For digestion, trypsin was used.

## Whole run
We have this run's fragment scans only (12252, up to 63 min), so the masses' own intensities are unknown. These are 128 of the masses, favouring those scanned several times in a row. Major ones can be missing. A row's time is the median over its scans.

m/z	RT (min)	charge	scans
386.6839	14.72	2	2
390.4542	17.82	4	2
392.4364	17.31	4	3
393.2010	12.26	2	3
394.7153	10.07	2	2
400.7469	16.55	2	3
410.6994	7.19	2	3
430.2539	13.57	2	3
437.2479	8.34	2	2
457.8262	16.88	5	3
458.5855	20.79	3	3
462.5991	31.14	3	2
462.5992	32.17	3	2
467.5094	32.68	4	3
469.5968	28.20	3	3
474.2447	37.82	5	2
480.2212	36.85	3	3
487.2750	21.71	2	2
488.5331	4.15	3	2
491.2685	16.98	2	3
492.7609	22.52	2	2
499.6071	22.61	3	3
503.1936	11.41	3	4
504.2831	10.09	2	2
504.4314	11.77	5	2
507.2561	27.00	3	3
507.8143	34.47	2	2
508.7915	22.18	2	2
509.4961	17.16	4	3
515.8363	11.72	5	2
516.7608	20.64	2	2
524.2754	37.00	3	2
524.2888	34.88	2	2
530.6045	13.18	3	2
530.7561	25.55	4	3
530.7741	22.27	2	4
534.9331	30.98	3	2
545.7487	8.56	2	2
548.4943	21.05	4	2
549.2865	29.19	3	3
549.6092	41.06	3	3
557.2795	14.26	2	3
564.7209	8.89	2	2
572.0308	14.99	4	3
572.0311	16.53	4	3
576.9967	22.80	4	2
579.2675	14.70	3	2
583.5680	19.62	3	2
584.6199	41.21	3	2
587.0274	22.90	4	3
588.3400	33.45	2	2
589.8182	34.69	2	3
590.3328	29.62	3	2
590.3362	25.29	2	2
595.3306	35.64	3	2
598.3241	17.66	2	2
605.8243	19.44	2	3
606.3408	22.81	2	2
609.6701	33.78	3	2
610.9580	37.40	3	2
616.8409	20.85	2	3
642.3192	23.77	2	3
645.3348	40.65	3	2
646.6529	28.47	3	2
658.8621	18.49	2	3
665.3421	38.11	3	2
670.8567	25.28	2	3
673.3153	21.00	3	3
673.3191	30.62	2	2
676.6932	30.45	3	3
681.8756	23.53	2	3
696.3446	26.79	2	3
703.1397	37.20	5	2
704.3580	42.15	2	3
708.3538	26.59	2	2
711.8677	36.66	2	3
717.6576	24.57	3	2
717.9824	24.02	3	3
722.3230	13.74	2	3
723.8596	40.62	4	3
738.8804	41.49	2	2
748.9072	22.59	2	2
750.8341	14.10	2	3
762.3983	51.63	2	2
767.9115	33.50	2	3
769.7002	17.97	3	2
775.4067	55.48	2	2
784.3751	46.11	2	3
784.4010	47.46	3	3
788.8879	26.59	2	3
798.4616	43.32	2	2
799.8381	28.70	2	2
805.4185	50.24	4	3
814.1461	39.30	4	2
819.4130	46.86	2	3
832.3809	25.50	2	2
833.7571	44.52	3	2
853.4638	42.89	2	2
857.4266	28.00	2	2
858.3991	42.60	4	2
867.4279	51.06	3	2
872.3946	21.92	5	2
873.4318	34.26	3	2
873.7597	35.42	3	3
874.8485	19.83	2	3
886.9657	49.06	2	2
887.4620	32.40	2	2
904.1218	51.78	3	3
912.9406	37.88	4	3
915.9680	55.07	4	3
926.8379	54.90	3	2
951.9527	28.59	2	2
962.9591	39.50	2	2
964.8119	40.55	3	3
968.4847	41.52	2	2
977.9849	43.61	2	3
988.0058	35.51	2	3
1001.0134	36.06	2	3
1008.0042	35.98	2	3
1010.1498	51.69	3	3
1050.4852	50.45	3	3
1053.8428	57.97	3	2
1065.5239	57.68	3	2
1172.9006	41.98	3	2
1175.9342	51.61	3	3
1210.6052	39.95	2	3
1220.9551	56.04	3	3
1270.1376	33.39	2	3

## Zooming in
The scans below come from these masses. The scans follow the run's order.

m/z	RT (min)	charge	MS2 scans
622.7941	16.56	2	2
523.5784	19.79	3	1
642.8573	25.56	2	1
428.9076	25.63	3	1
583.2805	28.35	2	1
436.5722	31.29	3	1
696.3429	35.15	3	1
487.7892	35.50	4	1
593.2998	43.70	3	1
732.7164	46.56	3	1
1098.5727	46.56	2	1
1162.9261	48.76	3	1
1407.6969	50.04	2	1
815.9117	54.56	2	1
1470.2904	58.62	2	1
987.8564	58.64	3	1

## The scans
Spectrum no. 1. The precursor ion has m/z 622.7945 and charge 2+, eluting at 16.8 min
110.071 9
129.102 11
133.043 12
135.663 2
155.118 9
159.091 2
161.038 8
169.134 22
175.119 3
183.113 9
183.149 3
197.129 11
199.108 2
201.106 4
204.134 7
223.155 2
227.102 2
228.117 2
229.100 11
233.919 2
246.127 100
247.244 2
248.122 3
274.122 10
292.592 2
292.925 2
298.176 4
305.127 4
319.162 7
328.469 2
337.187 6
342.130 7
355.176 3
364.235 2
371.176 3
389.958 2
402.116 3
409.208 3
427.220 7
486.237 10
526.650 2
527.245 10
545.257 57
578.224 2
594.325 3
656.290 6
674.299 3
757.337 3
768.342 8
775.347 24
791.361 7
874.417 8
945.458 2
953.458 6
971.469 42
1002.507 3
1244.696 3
Annotated peaks: 204.134 is y(2), 319.162 is y(3), 545.257 is y(5), 674.299 is y(6), 775.347 is y(7), 874.417 is y(8), 971.469 is y(9), 486.237 is y(9)^2, 274.122 is b(2), 371.176 is b(3), 129.102 is y(1)-18, 527.245 is y(5)-18, 656.290 is y(6)-18, 757.337 is y(7)-18, 953.458 is y(9)-18, 133.043 is a(1), 246.127 is a(2), 169.134 is internal PV-28, 197.129 is internal PV, 199.108 is internal EP-28, 227.102 is internal EP, 298.176 is internal PVT, 342.130 is internal PEN(deam), 427.220 is internal PVTE
Suggested sequence: C(cam)LPVTEPEN(deam)GK
Chance of being right: 99%

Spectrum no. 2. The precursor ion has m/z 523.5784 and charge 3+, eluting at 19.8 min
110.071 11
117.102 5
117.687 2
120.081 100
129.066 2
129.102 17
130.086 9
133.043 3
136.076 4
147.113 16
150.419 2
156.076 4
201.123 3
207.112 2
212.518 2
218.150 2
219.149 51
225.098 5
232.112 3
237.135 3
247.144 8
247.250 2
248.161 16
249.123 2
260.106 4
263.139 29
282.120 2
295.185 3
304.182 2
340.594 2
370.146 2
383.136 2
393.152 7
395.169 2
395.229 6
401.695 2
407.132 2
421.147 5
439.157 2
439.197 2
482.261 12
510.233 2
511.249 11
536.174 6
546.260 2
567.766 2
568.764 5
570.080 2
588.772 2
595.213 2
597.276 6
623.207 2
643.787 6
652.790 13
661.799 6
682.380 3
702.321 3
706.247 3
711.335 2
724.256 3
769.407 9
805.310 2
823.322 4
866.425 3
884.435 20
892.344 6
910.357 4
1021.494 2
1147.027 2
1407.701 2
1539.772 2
Annotated peaks: 147.113 is y(1), 248.161 is y(2), 395.229 is y(3), 482.261 is y(4), 682.380 is y(6), 769.407 is y(7), 884.435 is y(8), 1021.494 is y(9), 511.249 is y(9)^2, 568.764 is y(10)^2, 597.276 is y(11)^2, 661.799 is y(12)^2, 711.335 is y(13)^2, 247.144 is b(2), 129.102 is y(1)-18, 130.086 is y(1)-17, 866.425 is y(8)-18, 652.790 is y(12)-18^2, 702.321 is y(13)-18^2, 219.149 is a(2), 201.123 is internal TV, 249.123 is internal FT, 439.157 is internal EGN(deam)H, 110.071 is immonium H, 120.081 is immonium F
Suggested sequence: FVEGN(deam)HDSTVSFTK
Chance of being right: 99%

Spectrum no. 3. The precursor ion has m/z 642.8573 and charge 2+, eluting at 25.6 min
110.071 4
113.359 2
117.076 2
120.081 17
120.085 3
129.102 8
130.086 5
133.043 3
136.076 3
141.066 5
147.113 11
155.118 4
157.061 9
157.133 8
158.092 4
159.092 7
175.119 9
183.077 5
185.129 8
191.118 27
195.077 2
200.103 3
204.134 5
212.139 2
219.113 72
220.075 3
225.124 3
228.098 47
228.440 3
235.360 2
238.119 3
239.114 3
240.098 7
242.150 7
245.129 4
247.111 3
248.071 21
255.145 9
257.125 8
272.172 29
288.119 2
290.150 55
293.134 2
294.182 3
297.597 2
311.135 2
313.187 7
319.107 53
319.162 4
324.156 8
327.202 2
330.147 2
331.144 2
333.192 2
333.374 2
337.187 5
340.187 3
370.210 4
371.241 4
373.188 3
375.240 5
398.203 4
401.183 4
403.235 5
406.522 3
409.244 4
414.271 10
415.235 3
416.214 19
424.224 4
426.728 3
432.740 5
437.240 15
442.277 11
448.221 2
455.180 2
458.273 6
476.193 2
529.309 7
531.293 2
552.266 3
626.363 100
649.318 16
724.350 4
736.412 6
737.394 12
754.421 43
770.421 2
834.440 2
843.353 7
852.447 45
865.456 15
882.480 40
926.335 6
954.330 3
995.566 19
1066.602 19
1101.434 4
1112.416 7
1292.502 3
Annotated peaks: 175.119 is y(1), 272.172 is y(2), 371.241 is y(3), 458.273 is y(4), 529.309 is y(5), 626.363 is y(6), 754.421 is y(7), 882.480 is y(8), 995.566 is y(9), 1066.602 is y(10), 219.113 is b(2), 290.150 is b(3), 403.235 is b(4), 531.293 is b(5), 158.092 is y(1)-17, 255.145 is y(2)-17, 736.412 is y(7)-18, 737.394 is y(7)-17, 865.456 is y(8)-17, 432.740 is y(8)-18^2, 191.118 is a(2), 375.240 is a(4), 157.133 is internal AL-28, 185.129 is internal AL, 242.150 is internal LQ, 257.125 is internal QQ, 313.187 is internal ALQ, 370.210 is internal LQQ, 120.081 is immonium F
Suggested sequence: AFALQQPASVPR
Chance of being right: 99%

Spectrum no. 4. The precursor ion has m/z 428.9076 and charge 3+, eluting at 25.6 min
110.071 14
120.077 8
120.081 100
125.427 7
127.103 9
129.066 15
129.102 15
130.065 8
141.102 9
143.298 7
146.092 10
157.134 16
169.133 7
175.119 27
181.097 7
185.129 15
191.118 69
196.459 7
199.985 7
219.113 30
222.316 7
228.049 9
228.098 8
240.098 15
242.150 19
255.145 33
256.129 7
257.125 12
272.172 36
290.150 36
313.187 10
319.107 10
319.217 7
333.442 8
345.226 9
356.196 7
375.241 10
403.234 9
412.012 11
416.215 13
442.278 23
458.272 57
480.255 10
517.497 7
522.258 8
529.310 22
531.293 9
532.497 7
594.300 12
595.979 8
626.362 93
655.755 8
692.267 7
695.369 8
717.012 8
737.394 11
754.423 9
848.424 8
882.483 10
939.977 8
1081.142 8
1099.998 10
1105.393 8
Same neutral mass as scan 3, at another charge and at about the same time. Shared peaks include that scan's b(5), y(1), y(2), y(4), y(5), y(6), y(7) and y(8).
Annotated peaks: 175.119 is y(1), 272.172 is y(2), 458.272 is y(4), 529.310 is y(5), 626.362 is y(6), 754.423 is y(7), 882.483 is y(8), 219.113 is b(2), 290.150 is b(3), 403.234 is b(4), 531.293 is b(5), 255.145 is y(2)-17, 737.394 is y(7)-17, 191.118 is a(2), 375.241 is a(4), 157.134 is internal AL-28, 185.129 is internal AL, 242.150 is internal LQ, 256.129 is internal PAS, 257.125 is internal QQ, 313.187 is internal ALQ, 120.081 is immonium F
Suggested sequence: AFALQQPASVPR
Chance of being right: 99%

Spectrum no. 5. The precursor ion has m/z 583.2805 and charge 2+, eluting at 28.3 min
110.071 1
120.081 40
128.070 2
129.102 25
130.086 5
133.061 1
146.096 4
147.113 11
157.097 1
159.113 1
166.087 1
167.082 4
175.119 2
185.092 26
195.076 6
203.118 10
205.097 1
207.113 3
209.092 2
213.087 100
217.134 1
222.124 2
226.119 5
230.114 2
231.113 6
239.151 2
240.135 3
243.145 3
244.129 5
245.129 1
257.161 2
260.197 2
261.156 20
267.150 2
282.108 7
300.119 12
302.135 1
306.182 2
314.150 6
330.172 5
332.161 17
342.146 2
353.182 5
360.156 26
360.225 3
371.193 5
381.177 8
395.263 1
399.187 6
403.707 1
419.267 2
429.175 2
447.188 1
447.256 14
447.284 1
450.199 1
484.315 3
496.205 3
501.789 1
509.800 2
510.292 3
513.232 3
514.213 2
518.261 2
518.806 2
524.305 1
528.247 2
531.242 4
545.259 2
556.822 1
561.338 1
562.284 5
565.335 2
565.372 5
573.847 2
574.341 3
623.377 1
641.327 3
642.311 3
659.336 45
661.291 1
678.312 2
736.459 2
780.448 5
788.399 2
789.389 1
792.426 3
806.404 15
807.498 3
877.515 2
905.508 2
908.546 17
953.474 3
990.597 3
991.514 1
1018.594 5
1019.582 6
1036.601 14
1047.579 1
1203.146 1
Annotated peaks: 147.113 is y(1), 261.156 is y(2), 360.225 is y(3), 447.256 is y(4), 562.284 is y(5), 659.336 is y(6), 330.172 is y(6)^2, 806.404 is y(7), 403.707 is y(7)^2, 953.474 is y(8), 213.087 is b(2), 360.156 is b(3), 129.102 is y(1)-18, 130.086 is y(1)-17, 243.145 is y(2)-18, 244.129 is y(2)-17, 545.259 is y(5)-17, 641.327 is y(6)-18, 642.311 is y(6)-17, 788.399 is y(7)-18, 195.076 is b(2)-18, 342.146 is b(3)-18, 128.070 is a(1), 185.092 is a(2), 332.161 is a(3), 205.097 is internal GF, 217.134 is internal FP-28, 245.129 is internal FP, 282.108 is internal PDS-18, 300.119 is internal PDS, 302.135 is internal DSV, 399.187 is internal PDSV, 447.188 is internal FPDS, 513.232 is internal PDSVN, 120.081 is immonium F
Suggested sequence: (+26)-EGFFPDSVNK
Chance of being right: 90%

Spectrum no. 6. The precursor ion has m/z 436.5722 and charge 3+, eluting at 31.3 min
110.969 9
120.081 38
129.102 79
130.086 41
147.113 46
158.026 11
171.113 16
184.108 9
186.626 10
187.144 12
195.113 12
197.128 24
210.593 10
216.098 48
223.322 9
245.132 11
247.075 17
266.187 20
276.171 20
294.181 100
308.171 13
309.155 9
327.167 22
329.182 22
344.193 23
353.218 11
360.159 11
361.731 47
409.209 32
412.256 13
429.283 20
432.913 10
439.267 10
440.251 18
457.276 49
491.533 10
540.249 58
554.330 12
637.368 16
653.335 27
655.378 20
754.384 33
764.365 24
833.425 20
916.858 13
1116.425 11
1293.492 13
Annotated peaks: 147.113 is y(1), 294.181 is y(2), 409.209 is y(3), 540.249 is y(4), 653.335 is y(5), 327.167 is y(5)^2, 754.384 is y(6), 344.193 is b(3), 457.276 is b(4), 554.330 is b(5), 655.378 is b(6), 129.102 is y(1)-18, 130.086 is y(1)-17, 276.171 is y(2)-18, 833.425 is y(7)-18, 439.267 is b(4)-18, 440.251 is b(4)-17, 637.368 is b(6)-18, 429.283 is a(4), 216.098 is internal SQ, 245.132 is internal IM, 247.075 is internal MD, 329.182 is internal SQL, 360.159 is internal IMD, 120.081 is immonium F
Suggested sequence: KSQLPTIMDFK
Chance of being right: 99%

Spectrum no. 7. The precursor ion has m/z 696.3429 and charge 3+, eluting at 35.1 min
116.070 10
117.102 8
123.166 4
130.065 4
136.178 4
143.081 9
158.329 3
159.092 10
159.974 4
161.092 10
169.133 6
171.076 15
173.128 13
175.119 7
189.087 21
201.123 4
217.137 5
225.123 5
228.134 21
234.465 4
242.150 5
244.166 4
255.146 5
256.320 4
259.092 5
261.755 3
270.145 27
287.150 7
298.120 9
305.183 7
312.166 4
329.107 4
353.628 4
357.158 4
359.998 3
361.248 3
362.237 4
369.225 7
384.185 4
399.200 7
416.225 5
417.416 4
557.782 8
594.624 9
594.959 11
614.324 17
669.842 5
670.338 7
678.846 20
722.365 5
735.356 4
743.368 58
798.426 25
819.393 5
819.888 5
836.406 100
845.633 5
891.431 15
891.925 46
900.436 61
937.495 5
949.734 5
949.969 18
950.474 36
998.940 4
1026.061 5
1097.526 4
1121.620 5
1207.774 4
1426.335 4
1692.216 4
Annotated peaks: 175.119 is y(1), 416.225 is y(4), 798.426 is y(7), 557.782 is y(9)^2, 614.324 is y(10)^2, 678.846 is y(11)^2, 743.368 is y(12)^2, 900.436 is y(14)^2, 949.969 is y(15)^2, 189.087 is b(2), 836.406 is b(13)^2, 255.146 is y(2)-17, 312.166 is y(3)-17, 399.200 is y(4)-17, 937.495 is y(8)-17, 1097.526 is y(9)-17, 669.842 is y(11)-18^2, 670.338 is y(11)-17^2, 891.431 is y(14)-18^2, 891.925 is y(14)-17^2, 171.076 is b(2)-18, 270.145 is b(3)-18, 161.092 is a(2), 173.128 is internal TV-28, 201.123 is internal TV, 228.134 is internal VQ, 259.092 is internal EE, 159.092 is immonium W, 950.474 is y(15)^2 iso1
Suggested sequence: STVQWEELC(cam)RPWVSGPR
Chance of being right: 99%

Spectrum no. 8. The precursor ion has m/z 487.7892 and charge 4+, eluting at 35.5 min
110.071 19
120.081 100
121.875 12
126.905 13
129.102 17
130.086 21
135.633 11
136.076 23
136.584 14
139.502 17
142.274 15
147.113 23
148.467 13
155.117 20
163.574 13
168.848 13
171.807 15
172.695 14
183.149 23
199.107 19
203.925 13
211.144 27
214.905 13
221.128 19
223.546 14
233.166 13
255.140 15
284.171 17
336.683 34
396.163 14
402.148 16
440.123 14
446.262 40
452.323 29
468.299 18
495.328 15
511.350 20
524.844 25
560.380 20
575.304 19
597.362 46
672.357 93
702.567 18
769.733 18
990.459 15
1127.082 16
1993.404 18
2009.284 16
Annotated peaks: 147.113 is y(1), 446.262 is y(4), 575.304 is y(5), 672.357 is y(6), 336.683 is y(6)^2, 155.117 is b(1), 597.362 is b(5), 468.299 is b(8)^2, 524.844 is b(9)^2, 129.102 is y(1)-18, 130.086 is y(1)-17, 452.323 is internal IIKP
Suggested sequence: (+26)-KDTIIKPLLVEPEGLEK
Chance of being right: 85%
Alternative assignments: other (15%)

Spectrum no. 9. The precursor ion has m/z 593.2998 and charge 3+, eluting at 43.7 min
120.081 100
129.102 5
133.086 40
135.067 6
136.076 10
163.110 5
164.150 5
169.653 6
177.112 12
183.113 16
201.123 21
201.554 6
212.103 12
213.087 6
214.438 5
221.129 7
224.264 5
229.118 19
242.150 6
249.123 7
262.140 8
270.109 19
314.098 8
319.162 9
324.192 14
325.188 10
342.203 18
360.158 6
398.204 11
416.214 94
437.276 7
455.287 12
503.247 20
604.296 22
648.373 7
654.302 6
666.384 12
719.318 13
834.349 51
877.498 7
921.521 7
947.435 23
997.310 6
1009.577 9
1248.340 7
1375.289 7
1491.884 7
Annotated peaks: 262.140 is y(2), 319.162 is y(3), 416.214 is y(4), 503.247 is y(5), 604.296 is y(6), 719.318 is y(7), 834.349 is y(8), 947.435 is y(9), 229.118 is b(2), 342.203 is b(3), 455.287 is b(4), 129.102 is y(1)-18, 398.204 is y(4)-18, 324.192 is b(3)-18, 437.276 is b(4)-18, 666.384 is b(6)-18, 201.123 is a(2), 221.129 is internal TF-28, 242.150 is internal LQ, 249.123 is internal TF, 270.109 is internal PGD, 120.081 is immonium F
Suggested sequence: EVLLQTFLDDTSPGDK
Chance of being right: 99%

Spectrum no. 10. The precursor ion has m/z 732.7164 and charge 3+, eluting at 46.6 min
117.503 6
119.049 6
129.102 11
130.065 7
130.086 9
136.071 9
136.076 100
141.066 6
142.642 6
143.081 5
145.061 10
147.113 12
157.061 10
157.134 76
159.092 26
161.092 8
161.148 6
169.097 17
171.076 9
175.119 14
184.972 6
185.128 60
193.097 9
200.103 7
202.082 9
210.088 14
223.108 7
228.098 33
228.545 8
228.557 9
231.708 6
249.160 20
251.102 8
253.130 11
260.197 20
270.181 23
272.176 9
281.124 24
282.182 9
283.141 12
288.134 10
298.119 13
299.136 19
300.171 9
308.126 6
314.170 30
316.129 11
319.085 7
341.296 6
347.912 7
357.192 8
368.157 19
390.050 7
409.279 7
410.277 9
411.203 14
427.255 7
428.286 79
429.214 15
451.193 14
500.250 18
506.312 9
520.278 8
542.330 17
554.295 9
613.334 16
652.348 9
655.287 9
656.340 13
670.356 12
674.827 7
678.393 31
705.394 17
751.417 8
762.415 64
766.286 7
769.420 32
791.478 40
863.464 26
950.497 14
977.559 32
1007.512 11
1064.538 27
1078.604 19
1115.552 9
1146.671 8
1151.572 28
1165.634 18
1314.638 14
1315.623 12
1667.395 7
Annotated peaks: 147.113 is y(1), 260.197 is y(2), 428.286 is y(4), 542.330 is y(5), 705.394 is y(6), 762.415 is y(7), 863.464 is y(8), 950.497 is y(9), 1007.512 is y(10), 1064.538 is y(11), 1151.572 is y(12), 1314.638 is y(13), 185.128 is b(2), 314.170 is b(3), 500.250 is b(4), 613.334 is b(5), 670.356 is b(6), 769.420 is b(7), 129.102 is y(1)-18, 130.086 is y(1)-17, 410.277 is y(4)-18, 652.348 is b(6)-18, 751.417 is b(7)-18, 157.134 is a(2), 145.061 is internal SG, 169.097 is internal PA, 202.082 is internal SGG, 223.108 is internal YS-28, 251.102 is internal YS, 270.181 is internal LGV, 272.176 is internal WL-28, 282.182 is internal PAL, 283.141 is internal NPA, 288.134 is internal EW-28, 298.119 is internal EW-18, 300.171 is internal WL, 308.126 is internal YSG, 316.129 is internal EW, 357.192 is internal WLG, 411.203 is internal LEW-18, 429.214 is internal LEW, 136.076 is immonium Y, 159.092 is immonium W
Suggested sequence: ALEWLGVIYSGGSTGYNPALK
Chance of being right: 99%

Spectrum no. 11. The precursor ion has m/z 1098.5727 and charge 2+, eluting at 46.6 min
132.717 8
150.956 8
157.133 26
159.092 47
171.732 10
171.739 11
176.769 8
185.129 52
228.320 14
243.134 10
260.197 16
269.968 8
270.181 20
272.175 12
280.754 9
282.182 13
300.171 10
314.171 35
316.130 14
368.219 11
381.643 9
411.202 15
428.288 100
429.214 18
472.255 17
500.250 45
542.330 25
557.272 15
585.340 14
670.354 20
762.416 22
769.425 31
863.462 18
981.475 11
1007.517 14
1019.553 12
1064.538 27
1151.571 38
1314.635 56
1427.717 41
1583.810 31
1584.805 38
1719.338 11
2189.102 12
Same neutral mass as scan 10, in a different charge state and at about the same time. Shared peaks include that scan's y(4), y(5), y(7), y(8), y(10), y(11), y(12) and y(13).
Annotated peaks: 260.197 is y(2), 428.288 is y(4), 542.330 is y(5), 762.416 is y(7), 863.462 is y(8), 1007.517 is y(10), 1064.538 is y(11), 1151.571 is y(12), 1314.635 is y(13), 1427.717 is y(14), 1583.810 is y(16), 185.129 is b(2), 314.171 is b(3), 500.250 is b(4), 670.354 is b(6), 769.425 is b(7), 157.133 is a(2), 472.255 is a(4), 243.134 is internal LE, 270.181 is internal LGV, 272.175 is internal WL-28, 282.182 is internal PAL, 300.171 is internal WL, 316.130 is internal EW, 411.202 is internal LEW-18, 429.214 is internal LEW, 159.092 is immonium W, 1584.805 is y(16) iso1
Suggested sequence: ALEWLGVIYSGGSTGYNPALK
Chance of being right: 99%

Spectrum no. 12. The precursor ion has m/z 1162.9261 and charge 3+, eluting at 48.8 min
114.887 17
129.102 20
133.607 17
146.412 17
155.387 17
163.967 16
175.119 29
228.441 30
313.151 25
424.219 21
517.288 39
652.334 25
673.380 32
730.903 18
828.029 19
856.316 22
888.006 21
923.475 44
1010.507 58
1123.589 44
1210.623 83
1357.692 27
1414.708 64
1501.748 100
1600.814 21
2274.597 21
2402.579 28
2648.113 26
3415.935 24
Annotated peaks: 175.119 is y(1), 517.288 is y(4), 673.380 is y(6), 923.475 is y(8), 1010.507 is y(9), 1123.589 is y(10), 1210.623 is y(11), 1357.692 is y(12), 1414.708 is y(13), 1501.748 is y(14), 1600.814 is y(15), 652.334 is b(7)-18, 313.151 is internal PSQ
Suggested sequence: ESGPSLVKPSQTLSLTC(cam)TVSGFSLSSYGVGWVR
Chance of being right: 90%

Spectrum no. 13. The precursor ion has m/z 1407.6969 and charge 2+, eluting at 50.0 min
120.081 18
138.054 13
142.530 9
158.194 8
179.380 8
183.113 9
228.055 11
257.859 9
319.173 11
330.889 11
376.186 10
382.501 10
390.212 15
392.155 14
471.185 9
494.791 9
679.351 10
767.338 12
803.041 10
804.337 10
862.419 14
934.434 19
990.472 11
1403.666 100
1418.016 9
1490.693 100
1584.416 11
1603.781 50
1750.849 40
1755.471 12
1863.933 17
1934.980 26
Annotated peaks: 319.173 is y(3), 390.212 is y(4), 862.419 is y(8), 990.472 is y(9), 1403.666 is y(13), 1490.693 is y(14), 1603.781 is y(15), 1750.849 is y(16), 1863.933 is y(17), 1934.980 is y(18), 376.186 is b(3), 934.434 is b(8)-17, 392.155 is internal NNY, 120.081 is immonium F
Suggested sequence: IDFLNNYALFLSPSTQQASWQASGR
Chance of being right: 90%

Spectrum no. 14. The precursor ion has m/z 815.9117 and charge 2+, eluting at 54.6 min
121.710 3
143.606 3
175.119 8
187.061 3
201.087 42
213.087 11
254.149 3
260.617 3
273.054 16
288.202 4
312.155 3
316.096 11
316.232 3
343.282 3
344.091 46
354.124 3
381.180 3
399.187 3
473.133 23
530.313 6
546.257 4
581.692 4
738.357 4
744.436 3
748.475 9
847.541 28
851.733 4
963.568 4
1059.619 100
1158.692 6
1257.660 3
Annotated peaks: 175.119 is y(1), 288.202 is y(2), 748.475 is y(6), 847.541 is y(7), 1059.619 is y(9), 530.313 is y(9)^2, 1158.692 is y(10), 273.054 is b(2), 344.091 is b(3), 473.133 is b(4), 316.096 is a(3), 201.087 is internal EA, 213.087 is internal PD, 312.155 is internal VPD, 399.187 is internal PDVS, 546.257 is internal PDVSF
Suggested sequence: C(pyrocam)EAEVPDVSFLLLR
Chance of being right: 75%
Alternative assignments: other (25%)

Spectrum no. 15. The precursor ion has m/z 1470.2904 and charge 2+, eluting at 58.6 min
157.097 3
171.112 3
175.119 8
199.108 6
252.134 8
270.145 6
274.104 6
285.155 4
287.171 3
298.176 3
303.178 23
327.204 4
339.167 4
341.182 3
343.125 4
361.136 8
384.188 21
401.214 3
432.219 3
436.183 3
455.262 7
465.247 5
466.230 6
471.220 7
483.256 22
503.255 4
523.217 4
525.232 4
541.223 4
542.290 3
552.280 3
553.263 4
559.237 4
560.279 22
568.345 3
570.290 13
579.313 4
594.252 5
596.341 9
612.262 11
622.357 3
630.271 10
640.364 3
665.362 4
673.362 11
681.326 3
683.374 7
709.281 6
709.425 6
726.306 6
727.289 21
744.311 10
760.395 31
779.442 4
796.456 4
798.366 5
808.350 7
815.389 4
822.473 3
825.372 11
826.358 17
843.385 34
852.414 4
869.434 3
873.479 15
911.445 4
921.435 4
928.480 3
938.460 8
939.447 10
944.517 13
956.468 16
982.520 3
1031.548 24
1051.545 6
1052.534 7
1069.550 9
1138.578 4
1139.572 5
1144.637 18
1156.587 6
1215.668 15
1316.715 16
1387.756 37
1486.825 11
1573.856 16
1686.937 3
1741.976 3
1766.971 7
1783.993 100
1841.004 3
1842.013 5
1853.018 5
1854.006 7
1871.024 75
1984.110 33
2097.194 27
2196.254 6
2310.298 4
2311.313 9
Annotated peaks: 175.119 is y(1), 303.178 is y(2), 432.219 is y(3), 503.255 is y(4), 560.279 is y(5), 673.362 is y(6), 760.395 is y(7), 873.479 is y(8), 944.517 is y(9), 1031.548 is y(10), 1144.637 is y(11), 1215.668 is y(12), 1316.715 is y(13), 1387.756 is y(14), 1486.825 is y(15), 1573.856 is y(16), 1686.937 is y(17), 1783.993 is y(18), 1871.024 is y(19), 1984.110 is y(20), 2097.194 is y(21), 2196.254 is y(22), 2310.298 is y(23), 274.104 is b(3), 361.136 is b(4), 559.237 is b(6), 630.271 is b(7), 744.311 is b(8), 843.385 is b(9), 956.468 is b(10), 1069.550 is b(11), 1156.587 is b(12), 1766.971 is y(18)-17, 1853.018 is y(19)-18, 1854.006 is y(19)-17, 343.125 is b(4)-18, 541.223 is b(6)-18, 612.262 is b(7)-18, 726.306 is b(8)-18, 727.289 is b(8)-17, 825.372 is b(9)-18, 826.358 is b(9)-17, 938.460 is b(10)-18, 939.447 is b(10)-17, 1051.545 is b(11)-18, 1052.534 is b(11)-17, 1138.578 is b(12)-18, 815.389 is a(9), 928.480 is a(10), 171.112 is internal VA, 199.108 is internal PT, 252.134 is internal PTA-18, 270.145 is internal PTA, 285.155 is internal ANV, 298.176 is internal LSP, 327.204 is internal NVL, 384.188 is internal PTAN, 483.256 is internal PTANV, 596.341 is internal PTANVL, 1139.572 is b(12)-18 iso1, 2311.313 is y(23) iso1
Suggested sequence: SGESPTANVLLSPLSVATALSALSLGAEQR
Chance of being right: 99%

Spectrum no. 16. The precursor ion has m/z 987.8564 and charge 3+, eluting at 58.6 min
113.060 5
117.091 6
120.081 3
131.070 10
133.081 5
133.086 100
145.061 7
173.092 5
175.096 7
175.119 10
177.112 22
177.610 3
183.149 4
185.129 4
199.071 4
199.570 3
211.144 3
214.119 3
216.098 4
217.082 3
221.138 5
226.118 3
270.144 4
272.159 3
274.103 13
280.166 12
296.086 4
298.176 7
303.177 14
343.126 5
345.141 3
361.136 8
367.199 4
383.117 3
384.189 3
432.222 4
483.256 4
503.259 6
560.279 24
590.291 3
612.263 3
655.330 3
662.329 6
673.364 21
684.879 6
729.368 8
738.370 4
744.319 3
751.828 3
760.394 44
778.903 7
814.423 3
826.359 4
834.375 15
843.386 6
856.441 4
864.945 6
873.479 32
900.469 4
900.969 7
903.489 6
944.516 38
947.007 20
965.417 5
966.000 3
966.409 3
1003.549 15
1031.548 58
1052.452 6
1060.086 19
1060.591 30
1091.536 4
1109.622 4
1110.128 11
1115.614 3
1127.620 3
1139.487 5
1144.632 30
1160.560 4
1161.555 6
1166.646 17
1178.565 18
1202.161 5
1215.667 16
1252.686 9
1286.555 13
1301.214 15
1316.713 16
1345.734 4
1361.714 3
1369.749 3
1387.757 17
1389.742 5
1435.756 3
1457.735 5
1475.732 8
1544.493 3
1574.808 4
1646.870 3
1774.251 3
Annotated peaks: no assignments
Suggested sequence: unidentified

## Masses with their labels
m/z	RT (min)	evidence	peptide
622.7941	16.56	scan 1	C(cam)LPVTEPEN(deam)GK
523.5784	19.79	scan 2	FVEGN(deam)HDSTVSFTK
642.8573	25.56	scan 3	AFALQQPASVPR
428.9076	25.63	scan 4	AFALQQPASVPR
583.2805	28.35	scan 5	(+26)-EGFFPDSVNK
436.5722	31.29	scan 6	KSQLPTIMDFK
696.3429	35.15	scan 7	STVQWEELC(cam)RPWVSGPR
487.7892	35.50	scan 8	(+26)-KDTIIKPLLVEPEGLEK
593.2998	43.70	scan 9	EVLLQTFLDDTSPGDK
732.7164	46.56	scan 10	ALEWLGVIYSGGSTGYNPALK
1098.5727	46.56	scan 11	ALEWLGVIYSGGSTGYNPALK
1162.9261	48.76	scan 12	ESGPSLVKPSQTLSLTC(cam)TVSGFSLSSYGVGWVR
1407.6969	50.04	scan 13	IDFLNNYALFLSPSTQQASWQASGR
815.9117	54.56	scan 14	C(pyrocam)EAEVPDVSFLLLR (uncertain)
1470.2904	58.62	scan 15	SGESPTANVLLSPLSVATALSALSLGAEQR
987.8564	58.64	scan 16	unknown